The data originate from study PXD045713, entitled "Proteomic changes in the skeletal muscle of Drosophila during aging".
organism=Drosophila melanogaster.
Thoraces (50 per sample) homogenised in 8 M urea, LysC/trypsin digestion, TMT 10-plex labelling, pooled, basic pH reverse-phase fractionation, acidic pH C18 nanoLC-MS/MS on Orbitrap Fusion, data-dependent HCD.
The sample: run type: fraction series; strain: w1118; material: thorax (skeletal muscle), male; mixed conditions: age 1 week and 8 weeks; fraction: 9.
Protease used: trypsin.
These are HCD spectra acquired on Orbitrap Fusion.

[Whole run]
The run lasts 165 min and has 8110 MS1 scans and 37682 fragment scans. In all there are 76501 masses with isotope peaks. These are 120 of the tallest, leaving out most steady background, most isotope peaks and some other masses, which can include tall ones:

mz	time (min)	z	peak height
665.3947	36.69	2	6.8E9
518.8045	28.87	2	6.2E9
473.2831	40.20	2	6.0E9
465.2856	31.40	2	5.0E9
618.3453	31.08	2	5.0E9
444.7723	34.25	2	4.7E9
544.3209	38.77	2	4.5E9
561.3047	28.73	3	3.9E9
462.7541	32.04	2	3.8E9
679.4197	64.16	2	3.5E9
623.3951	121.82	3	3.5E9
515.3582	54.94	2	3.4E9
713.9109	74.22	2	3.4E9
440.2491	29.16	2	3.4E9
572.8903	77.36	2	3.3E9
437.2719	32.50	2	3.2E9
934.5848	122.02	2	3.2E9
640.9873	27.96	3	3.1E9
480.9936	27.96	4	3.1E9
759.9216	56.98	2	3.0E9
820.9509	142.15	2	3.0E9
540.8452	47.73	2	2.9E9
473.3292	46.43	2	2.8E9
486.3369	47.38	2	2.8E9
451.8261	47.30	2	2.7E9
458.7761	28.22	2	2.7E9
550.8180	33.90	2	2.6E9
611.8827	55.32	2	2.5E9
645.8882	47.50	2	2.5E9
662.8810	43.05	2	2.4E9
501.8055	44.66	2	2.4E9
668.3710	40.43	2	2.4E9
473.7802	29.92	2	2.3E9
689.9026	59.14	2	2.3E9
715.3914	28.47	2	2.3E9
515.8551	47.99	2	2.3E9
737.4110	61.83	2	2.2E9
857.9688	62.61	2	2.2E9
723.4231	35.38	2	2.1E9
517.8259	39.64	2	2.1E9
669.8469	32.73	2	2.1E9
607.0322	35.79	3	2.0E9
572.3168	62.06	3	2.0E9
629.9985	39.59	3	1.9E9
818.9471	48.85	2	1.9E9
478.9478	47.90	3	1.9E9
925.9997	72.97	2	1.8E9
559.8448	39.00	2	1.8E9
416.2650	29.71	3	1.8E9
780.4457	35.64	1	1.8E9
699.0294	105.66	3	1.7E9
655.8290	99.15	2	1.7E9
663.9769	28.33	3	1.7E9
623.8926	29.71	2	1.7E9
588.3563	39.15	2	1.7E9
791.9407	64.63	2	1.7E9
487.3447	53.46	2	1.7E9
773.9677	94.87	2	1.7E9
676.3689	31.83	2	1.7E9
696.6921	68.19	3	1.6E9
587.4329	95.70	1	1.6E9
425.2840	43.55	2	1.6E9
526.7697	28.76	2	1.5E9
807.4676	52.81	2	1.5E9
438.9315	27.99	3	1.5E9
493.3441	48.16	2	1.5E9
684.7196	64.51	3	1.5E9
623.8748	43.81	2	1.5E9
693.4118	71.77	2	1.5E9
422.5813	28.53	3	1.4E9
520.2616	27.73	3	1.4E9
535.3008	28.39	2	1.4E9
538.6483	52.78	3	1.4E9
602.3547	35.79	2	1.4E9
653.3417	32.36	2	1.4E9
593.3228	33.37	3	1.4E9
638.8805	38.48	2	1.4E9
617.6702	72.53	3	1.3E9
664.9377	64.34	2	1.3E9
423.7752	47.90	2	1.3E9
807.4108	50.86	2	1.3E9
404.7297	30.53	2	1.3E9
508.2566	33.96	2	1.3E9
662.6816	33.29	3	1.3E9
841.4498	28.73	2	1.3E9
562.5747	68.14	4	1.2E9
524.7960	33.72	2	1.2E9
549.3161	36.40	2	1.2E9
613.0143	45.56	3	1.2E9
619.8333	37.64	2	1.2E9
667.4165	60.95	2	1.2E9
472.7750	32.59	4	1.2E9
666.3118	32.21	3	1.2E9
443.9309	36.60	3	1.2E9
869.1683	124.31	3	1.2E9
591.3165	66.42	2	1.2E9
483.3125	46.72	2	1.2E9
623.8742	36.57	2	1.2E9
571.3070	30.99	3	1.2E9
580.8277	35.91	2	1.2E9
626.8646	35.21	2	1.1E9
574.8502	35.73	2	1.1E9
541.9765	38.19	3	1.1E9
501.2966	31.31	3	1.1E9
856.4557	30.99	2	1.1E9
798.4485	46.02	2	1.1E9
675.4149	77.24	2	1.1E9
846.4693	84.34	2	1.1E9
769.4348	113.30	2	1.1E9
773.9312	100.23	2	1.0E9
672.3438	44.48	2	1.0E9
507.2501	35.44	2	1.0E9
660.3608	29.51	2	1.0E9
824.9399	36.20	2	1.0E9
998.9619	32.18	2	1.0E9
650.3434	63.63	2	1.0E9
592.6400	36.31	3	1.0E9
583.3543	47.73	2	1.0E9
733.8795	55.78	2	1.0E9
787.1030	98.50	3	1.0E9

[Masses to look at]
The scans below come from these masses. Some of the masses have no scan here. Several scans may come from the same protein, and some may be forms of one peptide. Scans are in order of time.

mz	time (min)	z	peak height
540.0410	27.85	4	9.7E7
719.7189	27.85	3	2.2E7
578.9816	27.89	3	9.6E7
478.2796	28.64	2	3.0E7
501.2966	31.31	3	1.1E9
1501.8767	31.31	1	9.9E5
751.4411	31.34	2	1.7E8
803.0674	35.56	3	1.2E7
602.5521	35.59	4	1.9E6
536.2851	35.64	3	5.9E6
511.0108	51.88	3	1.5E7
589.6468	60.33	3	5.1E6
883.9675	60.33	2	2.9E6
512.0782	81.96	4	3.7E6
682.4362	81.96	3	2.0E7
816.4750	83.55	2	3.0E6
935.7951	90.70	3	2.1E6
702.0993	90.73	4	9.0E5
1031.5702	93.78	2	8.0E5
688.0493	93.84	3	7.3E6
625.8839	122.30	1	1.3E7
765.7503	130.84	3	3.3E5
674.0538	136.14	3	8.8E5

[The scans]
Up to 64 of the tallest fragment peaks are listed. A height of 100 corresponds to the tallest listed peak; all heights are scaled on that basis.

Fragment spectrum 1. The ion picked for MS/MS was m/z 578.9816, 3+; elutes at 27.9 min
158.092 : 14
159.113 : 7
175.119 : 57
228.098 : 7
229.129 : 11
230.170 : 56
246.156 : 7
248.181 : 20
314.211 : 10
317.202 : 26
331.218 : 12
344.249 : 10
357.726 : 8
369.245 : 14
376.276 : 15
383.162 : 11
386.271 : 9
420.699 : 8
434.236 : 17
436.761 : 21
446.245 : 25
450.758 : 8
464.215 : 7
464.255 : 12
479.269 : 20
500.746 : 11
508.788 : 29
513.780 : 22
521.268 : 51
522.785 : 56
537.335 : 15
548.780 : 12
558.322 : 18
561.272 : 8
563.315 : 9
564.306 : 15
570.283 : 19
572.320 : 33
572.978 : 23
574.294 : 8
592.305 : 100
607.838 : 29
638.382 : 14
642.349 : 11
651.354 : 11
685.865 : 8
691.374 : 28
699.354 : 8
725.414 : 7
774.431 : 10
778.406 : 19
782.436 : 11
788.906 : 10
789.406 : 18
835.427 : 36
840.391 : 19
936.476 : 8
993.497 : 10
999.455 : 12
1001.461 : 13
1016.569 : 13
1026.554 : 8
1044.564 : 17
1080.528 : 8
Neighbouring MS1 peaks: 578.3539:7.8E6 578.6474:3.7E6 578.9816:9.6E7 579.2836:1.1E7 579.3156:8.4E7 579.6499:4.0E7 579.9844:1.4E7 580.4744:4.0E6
Annotated peaks:
175.12,y1 +R
246.16,y2 +A
434.24,y4 +ST
521.27,y5 +S
592.31,y6 +A
691.37,y7 +V
778.41,y8 +S
835.43,y9 +G
936.48,y10 +T
993.50,y11 +G
1080.53,y12 +S
386.27,b1 +(tmt)-R
450.76,b7(2+)
479.27,b8(2+) +G
1044.56,b9 +S
522.79,b9(2+)
572.32,b10(2+) +V
607.84,b11(2+) +A
651.35,b12(2+) +S
158.09,y1-NH3
229.13,y2-NH3
574.29,y6-H2O
537.34,b3-NH3
638.38,b4-NH3
725.41,b5-NH3
782.44,b6-NH3
1026.55,b9-H2O
513.78,b9-H2O(2+)
563.32,b10-H2O(2+)
642.35,b12-H2O(2+)
685.87,b13-H2O(2+)
1016.57,a9
572.98,precursor-H2O(3+)
230.17,cleaved tag
Peptide call: (tmt)-RPATSGTGSVASSTAR
Probability correct: 0.99
Protein: 205 kDa microtubule-associated protein (Map205, P23226)

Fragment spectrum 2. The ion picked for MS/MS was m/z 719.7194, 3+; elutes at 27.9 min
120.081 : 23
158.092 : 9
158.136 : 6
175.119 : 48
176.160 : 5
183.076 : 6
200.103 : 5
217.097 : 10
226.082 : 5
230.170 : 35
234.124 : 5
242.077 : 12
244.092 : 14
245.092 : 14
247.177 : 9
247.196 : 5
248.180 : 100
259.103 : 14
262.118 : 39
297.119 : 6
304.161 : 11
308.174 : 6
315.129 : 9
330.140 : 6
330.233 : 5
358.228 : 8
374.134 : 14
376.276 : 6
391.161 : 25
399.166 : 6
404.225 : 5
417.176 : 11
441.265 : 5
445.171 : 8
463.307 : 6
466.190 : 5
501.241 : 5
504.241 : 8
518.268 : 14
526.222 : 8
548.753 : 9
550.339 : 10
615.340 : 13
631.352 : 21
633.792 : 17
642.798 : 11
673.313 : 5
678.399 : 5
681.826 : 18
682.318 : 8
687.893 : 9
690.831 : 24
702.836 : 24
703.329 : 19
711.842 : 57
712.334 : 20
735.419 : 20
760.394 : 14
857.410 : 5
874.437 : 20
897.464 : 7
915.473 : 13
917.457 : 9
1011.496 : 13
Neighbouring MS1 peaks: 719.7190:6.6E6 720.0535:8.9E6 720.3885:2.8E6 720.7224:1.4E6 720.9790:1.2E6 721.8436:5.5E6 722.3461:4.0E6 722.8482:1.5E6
Annotated peaks:
376.28,y1 +K(tmt)
463.31,y2 +S
550.34,y3 +S
678.40,y4 +Q
735.42,y5 +G
615.34,b3 +(tmt)-RND
308.17,b3(2+)
230.17,cleaved tag
Peptide call: (tmt)-RNDGPQTVTSHGQSSK(tmt)
Probability correct: 0.90
Protein: Uncharacterized protein, isoform F (Dmel\CG42354, M9PHV4)

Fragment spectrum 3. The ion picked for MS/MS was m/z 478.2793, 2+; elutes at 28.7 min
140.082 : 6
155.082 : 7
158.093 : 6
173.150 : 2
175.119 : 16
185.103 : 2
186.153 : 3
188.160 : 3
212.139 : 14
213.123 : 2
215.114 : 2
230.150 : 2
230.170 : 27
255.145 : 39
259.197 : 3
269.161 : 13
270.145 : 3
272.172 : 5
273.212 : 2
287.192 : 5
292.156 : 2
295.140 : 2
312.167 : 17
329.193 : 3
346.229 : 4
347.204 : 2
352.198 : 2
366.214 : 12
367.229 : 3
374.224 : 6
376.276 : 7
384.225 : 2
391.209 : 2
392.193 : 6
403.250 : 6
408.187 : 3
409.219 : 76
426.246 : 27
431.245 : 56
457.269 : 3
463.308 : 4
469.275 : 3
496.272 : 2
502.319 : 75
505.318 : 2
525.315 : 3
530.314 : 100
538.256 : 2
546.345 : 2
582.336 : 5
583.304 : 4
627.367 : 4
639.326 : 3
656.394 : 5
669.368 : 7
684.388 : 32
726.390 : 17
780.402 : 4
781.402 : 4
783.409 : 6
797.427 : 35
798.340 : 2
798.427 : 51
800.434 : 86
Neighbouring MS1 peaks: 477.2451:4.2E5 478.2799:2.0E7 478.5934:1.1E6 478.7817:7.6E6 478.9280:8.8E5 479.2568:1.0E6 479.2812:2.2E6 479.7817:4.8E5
Annotated peaks:
175.12,y1 +R
272.17,y2 +P
329.19,y3 +G
426.25,y4 +P
525.32,y5 +V
582.34,y6 +G
669.37,y7 +S
287.19,b1 +(tmt)-G
374.22,b2 +S
431.25,b3 +G
530.31,b4 +V
627.37,b5 +P
684.39,b6 +G
158.09,y1-NH3
255.15,y2-NH3
312.17,y3-NH3
409.22,y4-NH3
259.20,a1
346.23,a2
403.25,a3
502.32,a4
656.39,a6
469.28,precursor-H2O(2+)
155.08,PG internal
230.17,cleaved tag
Peptide call: (tmt)-GSGVPGPR
Probability correct: 0.99
Protein: Oskyddad, isoform A (osy, Q86P18)

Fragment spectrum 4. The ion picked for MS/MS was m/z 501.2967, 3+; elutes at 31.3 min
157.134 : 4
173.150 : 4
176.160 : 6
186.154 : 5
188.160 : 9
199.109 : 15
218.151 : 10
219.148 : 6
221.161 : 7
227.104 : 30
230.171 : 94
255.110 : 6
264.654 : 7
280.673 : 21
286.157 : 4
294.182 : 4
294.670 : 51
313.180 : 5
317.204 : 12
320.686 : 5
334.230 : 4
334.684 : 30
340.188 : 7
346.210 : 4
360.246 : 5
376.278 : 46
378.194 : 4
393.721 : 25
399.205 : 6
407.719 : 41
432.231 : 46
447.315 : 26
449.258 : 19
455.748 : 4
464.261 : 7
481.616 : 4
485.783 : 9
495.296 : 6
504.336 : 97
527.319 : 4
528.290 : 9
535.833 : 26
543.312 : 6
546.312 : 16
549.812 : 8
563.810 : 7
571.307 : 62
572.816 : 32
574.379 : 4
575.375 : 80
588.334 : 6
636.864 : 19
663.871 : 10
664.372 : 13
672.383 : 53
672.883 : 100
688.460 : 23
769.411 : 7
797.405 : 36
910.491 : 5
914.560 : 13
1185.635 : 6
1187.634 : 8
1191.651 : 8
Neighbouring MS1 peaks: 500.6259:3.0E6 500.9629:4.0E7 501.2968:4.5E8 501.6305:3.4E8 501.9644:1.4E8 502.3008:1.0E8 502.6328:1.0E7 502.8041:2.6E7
Annotated peaks:
376.28,y1 +K(tmt)
447.32,y2 +A
504.34,y3 +G
575.38,y4 +A
688.46,y5 +L
914.56,y7 +PE
535.83,y8(2+) +R
317.20,b1 +(tmt)-S
432.23,b2 +D
588.33,b3 +R
294.67,b3(2+)
407.72,b5(2+) +PE
464.26,b6(2+) +L
528.29,b8(2+) +AG
563.81,b9(2+) +A
527.32,y8-NH3(2+)
571.31,b3-NH3
286.16,b3-NH3(2+)
334.68,b4-NH3(2+)
797.41,b5-NH3
399.21,b5-NH3(2+)
910.49,b6-NH3
455.75,b6-NH3(2+)
495.30,precursor-H2O(3+)
199.11,PE-CO internal
227.10,PE internal
340.19,PEL internal
230.17,cleaved tag
Peptide call: (tmt)-SDRPELAGAK(tmt)
Probability correct: 0.99
Protein: LD07532p (wal, Q7KLW5)

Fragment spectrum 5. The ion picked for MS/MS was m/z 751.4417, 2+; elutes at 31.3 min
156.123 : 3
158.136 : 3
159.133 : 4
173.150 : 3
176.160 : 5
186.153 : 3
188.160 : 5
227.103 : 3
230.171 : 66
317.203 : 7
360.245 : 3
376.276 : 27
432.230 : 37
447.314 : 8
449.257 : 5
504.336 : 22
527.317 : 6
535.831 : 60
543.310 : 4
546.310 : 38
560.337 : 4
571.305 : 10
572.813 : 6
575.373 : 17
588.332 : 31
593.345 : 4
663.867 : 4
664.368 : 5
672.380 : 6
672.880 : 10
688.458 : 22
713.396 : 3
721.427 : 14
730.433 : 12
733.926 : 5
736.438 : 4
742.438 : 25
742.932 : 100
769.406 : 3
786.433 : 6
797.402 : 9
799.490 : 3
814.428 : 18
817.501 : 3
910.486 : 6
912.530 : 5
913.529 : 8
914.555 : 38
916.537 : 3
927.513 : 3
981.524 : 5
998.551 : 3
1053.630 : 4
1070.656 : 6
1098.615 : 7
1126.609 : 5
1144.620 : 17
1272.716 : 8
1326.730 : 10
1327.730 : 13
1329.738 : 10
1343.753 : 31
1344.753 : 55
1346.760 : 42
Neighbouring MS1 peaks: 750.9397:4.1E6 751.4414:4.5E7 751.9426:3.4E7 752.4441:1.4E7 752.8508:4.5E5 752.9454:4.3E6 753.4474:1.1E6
The same neutral mass as scan 4, in a different charge state and at about the same time. Recurring here: that scan's b3, y1, y2, y3, y4, y5, y7 and y8(2+).
Annotated peaks:
376.28,y1 +K(tmt)
447.31,y2 +A
504.34,y3 +G
575.37,y4 +A
688.46,y5 +L
817.50,y6 +E
914.56,y7 +P
1070.66,y8 +R
535.83,y8(2+)
593.35,y9(2+) +D
317.20,b1 +(tmt)-S
432.23,b2 +D
588.33,b3 +R
814.43,b5 +PE
927.51,b6 +L
998.55,b7 +A
1126.61,b9 +GA
799.49,y6-H2O
1053.63,y8-NH3
527.32,y8-NH3(2+)
571.31,b3-NH3
797.40,b5-NH3
910.49,b6-NH3
981.52,b7-NH3
560.34,a3
786.43,a5
1098.62,a9
742.44,precursor-H2O(2+)
742.93,precursor-NH3(2+)
227.10,PE internal
230.17,cleaved tag
Peptide call: (tmt)-SDRPELAGAK(tmt)
Probability correct: 0.99
Protein: LD07532p (wal, Q7KLW5)

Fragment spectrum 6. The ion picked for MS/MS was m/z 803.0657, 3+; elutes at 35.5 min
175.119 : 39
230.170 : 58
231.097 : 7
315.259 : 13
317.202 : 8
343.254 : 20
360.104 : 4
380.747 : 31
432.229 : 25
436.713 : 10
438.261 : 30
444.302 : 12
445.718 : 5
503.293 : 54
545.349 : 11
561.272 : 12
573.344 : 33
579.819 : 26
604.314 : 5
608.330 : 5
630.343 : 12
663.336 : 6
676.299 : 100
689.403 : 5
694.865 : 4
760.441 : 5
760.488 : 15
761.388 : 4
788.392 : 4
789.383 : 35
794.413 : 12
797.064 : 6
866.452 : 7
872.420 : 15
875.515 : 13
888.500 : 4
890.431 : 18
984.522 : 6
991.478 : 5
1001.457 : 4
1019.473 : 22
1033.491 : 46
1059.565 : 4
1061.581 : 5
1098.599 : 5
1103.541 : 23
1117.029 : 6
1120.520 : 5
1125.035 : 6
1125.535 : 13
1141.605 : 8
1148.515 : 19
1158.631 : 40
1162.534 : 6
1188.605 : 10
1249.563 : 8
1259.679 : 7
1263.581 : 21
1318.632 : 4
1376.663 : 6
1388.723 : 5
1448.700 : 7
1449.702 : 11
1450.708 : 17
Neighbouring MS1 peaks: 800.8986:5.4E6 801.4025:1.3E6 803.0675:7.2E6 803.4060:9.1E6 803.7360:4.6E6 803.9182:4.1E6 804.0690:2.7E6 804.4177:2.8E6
Annotated peaks:
175.12,y1 +R
760.49,y4 +K(tmt)VE
380.75,y4(2+)
875.52,y5 +D
438.26,y5(2+)
1061.58,y7 +AD
1158.63,y8 +P
579.82,y8(2+)
1259.68,y9 +T
630.34,y9(2+)
1388.72,y10 +E
694.87,y10(2+)
866.45,y13(2+) +ITE
317.20,b1 +(tmt)-S
432.23,b2 +D
561.27,b3 +E
676.30,b4 +D
789.38,b5 +I
890.43,b6 +T
1019.47,b7 +E
1148.52,b8 +E
1249.56,b9 +T
1141.61,y8-NH3
872.42,b6-H2O
1001.46,b7-H2O
761.39,a5
991.48,a7
1120.52,a8
797.06,precursor-H2O(3+)
231.10,TE internal
360.10,DED internal
230.17,cleaved tag
Peptide call: (tmt)-SDEDITEETPADDK(tmt)VER
Probability correct: 0.99
Protein: 26S proteasome non-ATPase regulatory subunit 1 (Rpn2, Q9V3P6)

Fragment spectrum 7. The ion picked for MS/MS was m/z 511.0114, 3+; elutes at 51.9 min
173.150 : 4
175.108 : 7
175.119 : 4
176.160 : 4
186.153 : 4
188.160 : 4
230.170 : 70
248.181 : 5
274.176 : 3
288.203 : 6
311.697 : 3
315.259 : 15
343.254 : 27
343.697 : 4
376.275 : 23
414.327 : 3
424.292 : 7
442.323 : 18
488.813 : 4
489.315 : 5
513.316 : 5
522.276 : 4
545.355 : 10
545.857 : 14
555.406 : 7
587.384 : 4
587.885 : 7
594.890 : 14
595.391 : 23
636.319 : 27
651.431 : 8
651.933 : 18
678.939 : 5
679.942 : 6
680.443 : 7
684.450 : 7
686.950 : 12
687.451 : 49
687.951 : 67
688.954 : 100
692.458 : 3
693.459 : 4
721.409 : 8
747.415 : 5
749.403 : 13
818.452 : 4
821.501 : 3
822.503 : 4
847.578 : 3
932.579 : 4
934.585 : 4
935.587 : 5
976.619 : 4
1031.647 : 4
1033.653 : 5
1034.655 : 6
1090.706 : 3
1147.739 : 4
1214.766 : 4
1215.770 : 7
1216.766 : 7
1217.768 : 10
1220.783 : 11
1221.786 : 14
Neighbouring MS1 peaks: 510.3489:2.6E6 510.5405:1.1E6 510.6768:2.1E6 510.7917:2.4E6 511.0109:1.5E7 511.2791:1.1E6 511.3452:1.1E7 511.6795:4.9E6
Annotated peaks:
376.28,y1 +K(tmt)
847.58,y3 +NK(tmt)
424.29,y3(2+)
976.62,y4 +E
488.81,y4(2+)
545.36,y5(2+) +I
594.89,y6(2+) +V
343.25,b1 +(tmt)-L
442.32,b2 +V
555.41,b3 +I
684.45,b4 +E
315.26,a1
414.33,a2
230.17,cleaved tag
489.32,y4(2+) 13C
545.86,y5(2+) 13C
Peptide call: (tmt)-LVIENK(tmt)K(tmt)
Probability correct: 0.99
Protein: LYR motif-containing protein 4 homolog (bcn92, O46098)

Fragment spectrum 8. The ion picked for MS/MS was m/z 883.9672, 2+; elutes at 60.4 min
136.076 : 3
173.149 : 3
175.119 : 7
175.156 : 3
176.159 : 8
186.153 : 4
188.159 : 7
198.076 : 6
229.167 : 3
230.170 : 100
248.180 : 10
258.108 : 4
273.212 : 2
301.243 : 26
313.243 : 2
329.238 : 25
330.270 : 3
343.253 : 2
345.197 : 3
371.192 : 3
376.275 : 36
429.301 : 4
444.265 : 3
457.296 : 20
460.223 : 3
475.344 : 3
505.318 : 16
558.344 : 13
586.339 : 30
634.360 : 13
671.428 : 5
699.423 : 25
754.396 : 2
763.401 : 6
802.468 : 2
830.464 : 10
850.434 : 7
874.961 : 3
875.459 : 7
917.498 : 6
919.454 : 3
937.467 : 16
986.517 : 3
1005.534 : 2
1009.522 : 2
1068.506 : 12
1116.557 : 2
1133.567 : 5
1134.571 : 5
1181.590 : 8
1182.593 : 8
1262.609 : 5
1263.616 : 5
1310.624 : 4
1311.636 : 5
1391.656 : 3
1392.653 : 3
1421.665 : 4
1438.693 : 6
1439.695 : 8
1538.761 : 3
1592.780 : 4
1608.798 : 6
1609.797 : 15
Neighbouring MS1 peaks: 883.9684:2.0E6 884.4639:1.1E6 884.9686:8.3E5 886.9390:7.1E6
Annotated peaks:
376.28,y1 +K(tmt)
505.32,y2 +E
634.36,y3 +E
763.40,y4 +E
850.43,y5 +S
937.47,y6 +S
1068.51,y7 +M
1181.59,y8 +L
1310.62,y9 +E
1438.69,y10 +Q
329.24,b1 +(tmt)-V
457.30,b2 +Q
586.34,b3 +E
699.42,b4 +L
830.46,b5 +M
917.50,b6 +S
1133.57,b8 +SE
1262.61,b9 +E
1391.66,b10 +E
919.45,y6-H2O
1421.67,y10-NH3
986.52,b7-H2O
301.24,a1
429.30,a2
558.34,a3
671.43,a4
802.47,a5
874.96,precursor-H2O(2+)
875.46,precursor-NH3(2+)
258.11,QE internal
371.19,QEL internal
230.17,cleaved tag
1134.57,b8 13C
1182.59,y8 13C
1263.62,b9 13C
1311.64,y9 13C
1392.65,b10 13C
1439.70,y10 13C
Peptide call: (tmt)-VQELMSSEEEK(tmt)
Probability correct: 0.99
Protein: PX domain-containing protein kinase-like protein (Dmel\CG8726, A1Z782)

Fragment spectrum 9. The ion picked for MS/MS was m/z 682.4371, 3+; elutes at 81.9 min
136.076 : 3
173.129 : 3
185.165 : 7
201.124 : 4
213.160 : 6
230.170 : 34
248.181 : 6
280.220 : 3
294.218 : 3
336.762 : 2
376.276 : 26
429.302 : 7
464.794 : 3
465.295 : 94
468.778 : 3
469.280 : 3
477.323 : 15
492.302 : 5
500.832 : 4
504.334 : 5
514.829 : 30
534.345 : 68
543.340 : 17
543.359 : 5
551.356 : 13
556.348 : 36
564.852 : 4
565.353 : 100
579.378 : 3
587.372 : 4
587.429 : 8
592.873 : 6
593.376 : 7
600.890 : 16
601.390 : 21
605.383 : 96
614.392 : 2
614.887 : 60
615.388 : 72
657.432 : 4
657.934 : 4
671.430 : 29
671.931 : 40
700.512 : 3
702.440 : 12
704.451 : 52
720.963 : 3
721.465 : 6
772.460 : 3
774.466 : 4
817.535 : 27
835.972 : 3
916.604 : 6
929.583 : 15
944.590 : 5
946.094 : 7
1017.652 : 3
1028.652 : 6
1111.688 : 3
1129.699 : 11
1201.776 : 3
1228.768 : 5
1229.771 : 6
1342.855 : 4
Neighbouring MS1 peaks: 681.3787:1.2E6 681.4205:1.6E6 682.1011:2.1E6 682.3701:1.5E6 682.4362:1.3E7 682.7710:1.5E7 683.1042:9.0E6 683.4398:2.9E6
Annotated peaks:
376.28,y1 +K(tmt)
477.32,y2 +T
534.35,y3 +G
605.38,y4 +A
704.45,y5 +V
817.54,y6 +L
916.60,y7 +V
1017.65,y8 +T
587.43,b1 +(tmt)-K(tmt)
294.22,b1(2+)
700.51,b2 +I
929.58,b5 +GGD
465.30,b5(2+)
1028.65,b6 +V
514.83,b6(2+)
1129.70,b7 +T
565.35,b7(2+)
1228.77,b8 +V
614.89,b8(2+)
671.43,b9(2+) +L
720.96,b10(2+) +V
587.37,y4-H2O
1111.69,b7-H2O
556.35,b7-H2O(2+)
173.13,VT-CO internal
185.17,VL-CO internal
201.12,VT internal
213.16,VL internal
230.17,cleaved tag
615.39,b8(2+) 13C
671.93,b9(2+) 13C
721.47,b10(2+) 13C
1229.77,b8 13C
Peptide call: (tmt)-K(tmt)IGGDVTVLVAGTK(tmt)
Probability correct: 0.99
Protein: LD07532p (wal, Q7KLW5)

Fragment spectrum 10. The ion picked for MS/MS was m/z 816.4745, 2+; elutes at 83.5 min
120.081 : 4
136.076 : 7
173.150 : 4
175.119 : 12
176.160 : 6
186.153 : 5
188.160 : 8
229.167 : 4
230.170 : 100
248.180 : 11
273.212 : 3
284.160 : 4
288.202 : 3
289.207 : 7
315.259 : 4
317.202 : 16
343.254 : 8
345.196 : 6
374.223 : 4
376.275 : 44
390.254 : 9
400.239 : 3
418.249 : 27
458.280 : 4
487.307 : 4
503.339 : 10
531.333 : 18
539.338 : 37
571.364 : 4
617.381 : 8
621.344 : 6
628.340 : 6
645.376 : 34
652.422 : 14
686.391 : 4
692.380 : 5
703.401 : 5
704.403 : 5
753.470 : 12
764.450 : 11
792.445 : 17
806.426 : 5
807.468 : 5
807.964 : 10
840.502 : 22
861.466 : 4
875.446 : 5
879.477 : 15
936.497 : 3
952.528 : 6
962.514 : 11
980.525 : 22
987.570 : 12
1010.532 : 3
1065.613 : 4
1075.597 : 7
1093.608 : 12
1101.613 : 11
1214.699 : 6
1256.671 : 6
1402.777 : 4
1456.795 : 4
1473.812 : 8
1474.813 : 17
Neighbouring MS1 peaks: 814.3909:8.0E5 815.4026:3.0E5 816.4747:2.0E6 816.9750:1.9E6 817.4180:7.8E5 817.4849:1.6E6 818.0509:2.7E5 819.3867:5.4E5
Annotated peaks:
376.28,y1 +K(tmt)
539.34,y2 +Y
652.42,y3 +I
753.47,y4 +T
840.50,y5 +S
987.57,y6 +F
1101.61,y7 +N
1214.70,y8 +L
317.20,b1 +(tmt)-S
418.25,b2 +T
531.33,b3 +L
645.38,b4 +N
792.45,b5 +F
879.48,b6 +S
980.53,b7 +T
1093.61,b8 +I
1256.67,b9 +Y
400.24,b2-H2O
861.47,b6-H2O
962.51,b7-H2O
1075.60,b8-H2O
289.21,a1
390.25,a2
503.34,a3
617.38,a4
764.45,a5
952.53,a7
1065.61,a8
807.47,precursor-H2O(2+)
807.96,precursor-NH3(2+)
120.08,Imm-F
136.08,Imm-Y
230.17,cleaved tag
Peptide call: (tmt)-STLNFSTIYK(tmt)
Probability correct: 0.99
Protein: E3 ubiquitin-protein ligase listerin (Ltn1, Q9VW09)

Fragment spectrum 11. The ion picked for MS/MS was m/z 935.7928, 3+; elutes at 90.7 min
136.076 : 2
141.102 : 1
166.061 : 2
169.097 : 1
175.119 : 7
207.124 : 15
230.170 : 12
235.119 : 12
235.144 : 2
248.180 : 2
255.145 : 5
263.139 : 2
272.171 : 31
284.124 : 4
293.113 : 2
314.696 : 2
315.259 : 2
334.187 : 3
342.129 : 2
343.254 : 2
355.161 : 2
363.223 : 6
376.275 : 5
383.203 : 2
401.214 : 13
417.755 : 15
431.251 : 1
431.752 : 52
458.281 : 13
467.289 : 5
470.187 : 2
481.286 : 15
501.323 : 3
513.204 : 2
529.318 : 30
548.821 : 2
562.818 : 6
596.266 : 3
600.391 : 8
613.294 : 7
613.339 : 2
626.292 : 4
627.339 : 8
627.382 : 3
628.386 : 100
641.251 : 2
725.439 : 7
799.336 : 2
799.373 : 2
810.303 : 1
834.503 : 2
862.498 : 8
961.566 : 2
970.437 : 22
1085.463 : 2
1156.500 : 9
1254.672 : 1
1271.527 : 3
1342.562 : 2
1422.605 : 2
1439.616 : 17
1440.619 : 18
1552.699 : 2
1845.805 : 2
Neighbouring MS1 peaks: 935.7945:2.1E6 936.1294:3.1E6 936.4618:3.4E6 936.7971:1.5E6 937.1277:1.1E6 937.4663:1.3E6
Annotated peaks:
175.12,y1 +R
272.17,y2 +P
401.21,y3 +E
613.29,y5 +PD
799.37,y6 +W
970.44,y8 +GN
1085.46,y9 +D
1156.50,y10 +A
1271.53,y11 +D
1342.56,y12 +A
1439.62,y13 +P
1552.70,y14 +I
343.25,b1 +(tmt)-I
458.28,b2 +D
529.32,b3 +A
628.39,b4 +V
725.44,b5 +P
862.50,b6 +H
431.75,b6(2+)
961.57,b7 +V
481.29,b7(2+)
562.82,b8(2+) +Y
627.34,b9(2+) +E
255.15,y2-NH3
383.20,y3-H2O
596.27,y5-NH3
315.26,a1
501.32,a3
600.39,a4
834.50,a6
141.10,PA-CO internal
169.10,PA internal
207.12,PH-CO internal
235.12,PH internal
235.14,VY-CO internal
263.14,VY internal
284.12,PAD internal
293.11,YE internal
334.19,VPH internal
342.13,PDE internal
355.16,PADA internal
470.19,PADAD internal
626.29,PHVYE internal
136.08,Imm-Y
230.17,cleaved tag
1440.62,y13 13C
Peptide call: (tmt)-IDAVPHVYEIPADADGNWPDEPR
Probability correct: 0.99
Protein: Maltase A3 (Mal-A3, P07192)

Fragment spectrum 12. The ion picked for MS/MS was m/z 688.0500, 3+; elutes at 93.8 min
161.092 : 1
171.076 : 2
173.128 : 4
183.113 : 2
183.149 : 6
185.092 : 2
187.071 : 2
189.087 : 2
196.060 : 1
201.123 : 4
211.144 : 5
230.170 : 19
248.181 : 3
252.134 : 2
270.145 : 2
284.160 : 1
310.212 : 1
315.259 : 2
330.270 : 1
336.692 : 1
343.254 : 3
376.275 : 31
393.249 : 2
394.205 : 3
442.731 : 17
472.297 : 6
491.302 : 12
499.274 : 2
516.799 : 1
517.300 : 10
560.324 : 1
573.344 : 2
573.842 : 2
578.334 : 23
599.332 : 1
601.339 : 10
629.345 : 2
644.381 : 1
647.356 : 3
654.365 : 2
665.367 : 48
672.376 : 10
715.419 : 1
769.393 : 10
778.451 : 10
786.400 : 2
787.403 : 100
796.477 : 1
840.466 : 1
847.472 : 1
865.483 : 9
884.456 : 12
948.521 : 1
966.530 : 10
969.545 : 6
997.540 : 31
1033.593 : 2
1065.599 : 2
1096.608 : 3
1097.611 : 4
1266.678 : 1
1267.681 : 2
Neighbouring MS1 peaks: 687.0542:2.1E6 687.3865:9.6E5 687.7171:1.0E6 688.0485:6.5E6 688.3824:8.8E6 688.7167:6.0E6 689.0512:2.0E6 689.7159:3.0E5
Annotated peaks:
376.28,y1 +K(tmt)
491.30,y2 +D
578.33,y3 +S
665.37,y4 +S
778.45,y5 +L
865.48,y6 +S
966.53,y7 +T
1065.60,y8 +V
343.25,b1 +(tmt)-L
472.30,b2 +E
601.34,b3 +E
672.38,b4 +A
787.40,b5 +D
884.46,b6 +P
997.54,b7 +L
1096.61,b8 +V
560.32,y3-H2O
647.36,y4-H2O
847.47,y6-H2O
948.52,y7-H2O
654.37,b4-H2O
769.39,b5-H2O
1266.68,b10-H2O
315.26,a1
573.34,a3
644.38,a4
969.55,a7
161.09,TS-CO internal
171.08,TS-H2O internal
173.13,VT-CO internal
183.11,VT-H2O internal
183.15,PL-CO internal
187.07,AD internal
189.09,TS internal
201.12,VT internal
211.14,PL internal
310.21,PLV internal
230.17,cleaved tag
1097.61,b8 13C
1267.68,b10-H2O 13C
Peptide call: (tmt)-LEEADPLVTSLSSDK(tmt)
Probability correct: 0.99
Protein: 26S proteasome non-ATPase regulatory subunit 1 (Rpn2, Q9V3P6)

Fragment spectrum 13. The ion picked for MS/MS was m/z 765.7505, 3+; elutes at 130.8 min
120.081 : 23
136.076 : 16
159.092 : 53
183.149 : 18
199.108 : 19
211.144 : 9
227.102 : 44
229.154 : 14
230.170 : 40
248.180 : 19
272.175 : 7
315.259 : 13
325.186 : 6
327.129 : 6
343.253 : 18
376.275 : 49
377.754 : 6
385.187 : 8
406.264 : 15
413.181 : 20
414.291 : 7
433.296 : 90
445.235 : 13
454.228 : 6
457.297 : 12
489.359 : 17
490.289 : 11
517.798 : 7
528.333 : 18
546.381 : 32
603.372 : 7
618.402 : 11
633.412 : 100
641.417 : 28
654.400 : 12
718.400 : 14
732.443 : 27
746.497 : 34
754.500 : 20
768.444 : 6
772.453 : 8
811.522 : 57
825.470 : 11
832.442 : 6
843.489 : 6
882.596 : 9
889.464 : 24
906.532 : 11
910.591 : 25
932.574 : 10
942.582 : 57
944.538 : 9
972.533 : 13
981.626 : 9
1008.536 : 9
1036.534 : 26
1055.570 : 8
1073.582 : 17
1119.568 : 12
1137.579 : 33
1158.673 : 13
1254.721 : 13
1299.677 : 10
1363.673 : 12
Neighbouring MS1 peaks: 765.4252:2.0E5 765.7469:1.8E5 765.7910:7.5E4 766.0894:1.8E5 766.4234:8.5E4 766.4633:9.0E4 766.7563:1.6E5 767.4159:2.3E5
Annotated peaks:
376.28,y1 +K(tmt)
433.30,y2 +G
546.38,y3 +L
633.41,y4 +S
746.50,y5 +I
932.57,y6 +W
1158.67,y8 +PE
343.25,b1 +(tmt)-I
490.29,b2 +M(ox)
603.37,b3 +L
718.40,b4 +D
832.44,b5 +N
889.46,b6 +G
1036.53,b7 +F
1137.58,b8 +T
1363.67,b10 +PE
654.40,b4-CH4SO
768.44,b5-CH4SO
825.47,b6-CH4SO
972.53,b7-CH4SO
1073.58,b8-CH4SO
1119.57,b8-H2O
1299.68,b10-CH4SO
315.26,a1
1008.54,a7
199.11,TP internal
227.10,PE internal
413.18,PEW internal
120.08,Imm-F
159.09,Imm-W
230.17,cleaved tag
Peptide call: (tmt)-IM(ox)LDNGFTPEWISLGK(tmt)
Probability correct: 0.99
Protein: J domain-containing protein (Dmel\CG43322, Q9VM54)

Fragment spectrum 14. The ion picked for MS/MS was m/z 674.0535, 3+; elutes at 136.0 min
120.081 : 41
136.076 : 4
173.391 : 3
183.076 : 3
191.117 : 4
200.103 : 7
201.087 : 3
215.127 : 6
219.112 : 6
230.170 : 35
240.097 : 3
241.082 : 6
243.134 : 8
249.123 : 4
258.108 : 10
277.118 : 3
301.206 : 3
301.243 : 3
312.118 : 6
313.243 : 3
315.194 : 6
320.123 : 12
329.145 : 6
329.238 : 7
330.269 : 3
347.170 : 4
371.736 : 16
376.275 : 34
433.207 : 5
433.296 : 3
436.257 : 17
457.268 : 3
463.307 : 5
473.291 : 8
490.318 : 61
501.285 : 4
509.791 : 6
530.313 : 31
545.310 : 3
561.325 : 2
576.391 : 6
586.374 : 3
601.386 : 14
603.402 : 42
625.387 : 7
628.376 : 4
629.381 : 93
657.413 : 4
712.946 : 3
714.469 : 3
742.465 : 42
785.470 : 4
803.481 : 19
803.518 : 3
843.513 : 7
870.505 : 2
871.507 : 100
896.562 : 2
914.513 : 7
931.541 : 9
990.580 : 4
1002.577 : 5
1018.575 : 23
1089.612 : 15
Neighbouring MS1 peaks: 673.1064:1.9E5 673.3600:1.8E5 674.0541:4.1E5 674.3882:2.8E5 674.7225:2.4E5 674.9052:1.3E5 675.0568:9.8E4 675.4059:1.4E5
Annotated peaks:
376.28,y1 +K(tmt)
490.32,y2 +N
603.40,y3 +L
803.48,y5 +EA
931.54,y6 +Q
1002.58,y7 +A
329.24,b1 +(tmt)-V
530.31,b3 +SN
629.38,b4 +V
742.47,b5 +I
871.51,b6 +E
1018.58,b7 +F
1089.61,b8 +A
473.29,y2-NH3
586.37,y3-NH3
657.41,y4-NH3
785.47,y5-H2O
914.51,y6-NH3
457.27,y6-H2O(2+)
301.24,a1
601.39,a4
714.47,a5
843.51,a6
990.58,a7
183.08,EA-H2O internal
191.12,FA-CO internal
200.10,AQ internal
201.09,EA internal
219.11,FA internal
240.10,QE-H2O internal
243.13,IE internal
249.12,EF-CO internal
258.11,QE internal
277.12,EF internal
329.15,AQE internal
347.17,FAQ internal
120.08,Imm-F
230.17,cleaved tag
Peptide call: (tmt)-VSNVIEFAQEALNK(tmt)
Probability correct: 0.99
Protein: RE65722p (CG9422, Q6NNC7)

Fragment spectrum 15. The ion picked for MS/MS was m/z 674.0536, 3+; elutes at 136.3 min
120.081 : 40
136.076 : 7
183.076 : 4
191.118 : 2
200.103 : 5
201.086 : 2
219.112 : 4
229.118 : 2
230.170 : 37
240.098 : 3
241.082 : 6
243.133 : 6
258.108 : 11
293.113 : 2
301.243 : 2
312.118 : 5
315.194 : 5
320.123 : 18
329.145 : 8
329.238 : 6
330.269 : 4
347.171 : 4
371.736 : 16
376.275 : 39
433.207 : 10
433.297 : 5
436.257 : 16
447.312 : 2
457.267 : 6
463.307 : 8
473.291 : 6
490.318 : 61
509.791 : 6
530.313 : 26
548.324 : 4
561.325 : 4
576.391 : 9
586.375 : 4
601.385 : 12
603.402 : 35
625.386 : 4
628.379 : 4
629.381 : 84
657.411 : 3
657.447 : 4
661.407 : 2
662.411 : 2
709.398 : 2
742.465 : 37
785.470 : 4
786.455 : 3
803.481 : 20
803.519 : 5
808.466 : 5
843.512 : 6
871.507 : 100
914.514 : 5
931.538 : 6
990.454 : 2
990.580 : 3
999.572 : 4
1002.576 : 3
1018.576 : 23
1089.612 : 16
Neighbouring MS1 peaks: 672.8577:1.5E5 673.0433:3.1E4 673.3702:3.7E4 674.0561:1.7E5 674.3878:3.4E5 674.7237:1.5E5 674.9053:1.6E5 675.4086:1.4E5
The same precursor as scan 14 and at about the same time. Shared peaks include scan 14's b7, b8, y1, y2, y3, y5, y6 and y7.
Annotated peaks:
376.28,y1 +K(tmt)
490.32,y2 +N
603.40,y3 +L
803.48,y5 +EA
931.54,y6 +Q
1002.58,y7 +A
329.24,b1 +(tmt)-V
530.31,b3 +SN
629.38,b4 +V
742.47,b5 +I
871.51,b6 +E
1018.58,b7 +F
1089.61,b8 +A
473.29,y2-NH3
586.38,y3-NH3
657.41,y4-NH3
785.47,y5-H2O
786.46,y5-NH3
914.51,y6-NH3
457.27,y6-H2O(2+)
301.24,a1
601.39,a4
843.51,a6
990.58,a7
183.08,EA-H2O internal
191.12,FA-CO internal
200.10,AQ internal
201.09,EA internal
219.11,FA internal
240.10,QE-H2O internal
243.13,IE internal
258.11,QE internal
329.15,AQE internal
347.17,FAQ internal
120.08,Imm-F
230.17,cleaved tag
Peptide call: (tmt)-VSNVIEFAQEALNK(tmt)
Probability correct: 0.99
Protein: RE65722p (CG9422, Q6NNC7)

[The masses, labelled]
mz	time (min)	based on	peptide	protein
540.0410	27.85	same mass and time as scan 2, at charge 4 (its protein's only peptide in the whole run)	(tmt)-RNDGPQTVTSHGQSSK(tmt)	Uncharacterized protein, isoform F (M9PHV4) (rests on one peptide)
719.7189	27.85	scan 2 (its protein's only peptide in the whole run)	(tmt)-RNDGPQTVTSHGQSSK(tmt)	Uncharacterized protein, isoform F (M9PHV4) (rests on one peptide)
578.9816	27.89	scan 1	(tmt)-RPATSGTGSVASSTAR	Map205
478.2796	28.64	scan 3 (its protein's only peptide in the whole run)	(tmt)-GSGVPGPR	osy (rests on one peptide)
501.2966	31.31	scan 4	(tmt)-SDRPELAGAK(tmt)	wal
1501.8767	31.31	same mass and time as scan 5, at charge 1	(tmt)-SDRPELAGAK(tmt)	wal
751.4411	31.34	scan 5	(tmt)-SDRPELAGAK(tmt)	wal
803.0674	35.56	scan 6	(tmt)-SDEDITEETPADDK(tmt)VER	Rpn2
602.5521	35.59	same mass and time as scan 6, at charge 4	(tmt)-SDEDITEETPADDK(tmt)VER	Rpn2
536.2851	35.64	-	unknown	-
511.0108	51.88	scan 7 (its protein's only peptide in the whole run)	(tmt)-LVIENK(tmt)K(tmt)	bcn92 (rests on one peptide)
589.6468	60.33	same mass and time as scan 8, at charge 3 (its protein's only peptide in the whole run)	(tmt)-VQELMSSEEEK(tmt)	PX domain-containing protein kinase-like protein (A1Z782) (rests on one peptide)
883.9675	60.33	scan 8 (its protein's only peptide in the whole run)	(tmt)-VQELMSSEEEK(tmt)	PX domain-containing protein kinase-like protein (A1Z782) (rests on one peptide)
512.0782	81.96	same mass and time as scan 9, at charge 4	(tmt)-K(tmt)IGGDVTVLVAGTK(tmt)	wal
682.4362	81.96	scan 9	(tmt)-K(tmt)IGGDVTVLVAGTK(tmt)	wal
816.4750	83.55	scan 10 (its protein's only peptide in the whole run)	(tmt)-STLNFSTIYK(tmt)	Ltn1 (rests on one peptide)
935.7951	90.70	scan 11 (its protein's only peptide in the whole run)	(tmt)-IDAVPHVYEIPADADGNWPDEPR	Mal-A3 (rests on one peptide)
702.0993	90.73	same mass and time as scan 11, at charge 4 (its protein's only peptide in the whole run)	(tmt)-IDAVPHVYEIPADADGNWPDEPR	Mal-A3 (rests on one peptide)
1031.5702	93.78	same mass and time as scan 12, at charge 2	(tmt)-LEEADPLVTSLSSDK(tmt)	Rpn2
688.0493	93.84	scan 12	(tmt)-LEEADPLVTSLSSDK(tmt)	Rpn2
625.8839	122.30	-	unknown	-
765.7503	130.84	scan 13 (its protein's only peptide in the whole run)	(tmt)-IM(ox)LDNGFTPEWISLGK(tmt)	J domain-containing protein (Q9VM54) (rests on one peptide)
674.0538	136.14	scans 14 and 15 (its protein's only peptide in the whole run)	(tmt)-VSNVIEFAQEALNK(tmt)	RE65722p (Q6NNC7) (rests on one peptide)

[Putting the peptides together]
- Scans 4, 5 and 9: 2 peptides of LD07532p (wal, Q7KLW5). These scans cover residues 55-68 and 217-226 of its 340 residues.
- Scans 6 and 12: 2 peptides of 26S proteasome non-ATPase regulatory subunit 1 (Rpn2, Q9V3P6). These scans cover residues 305-321 and 575-589 of its 1020 residues.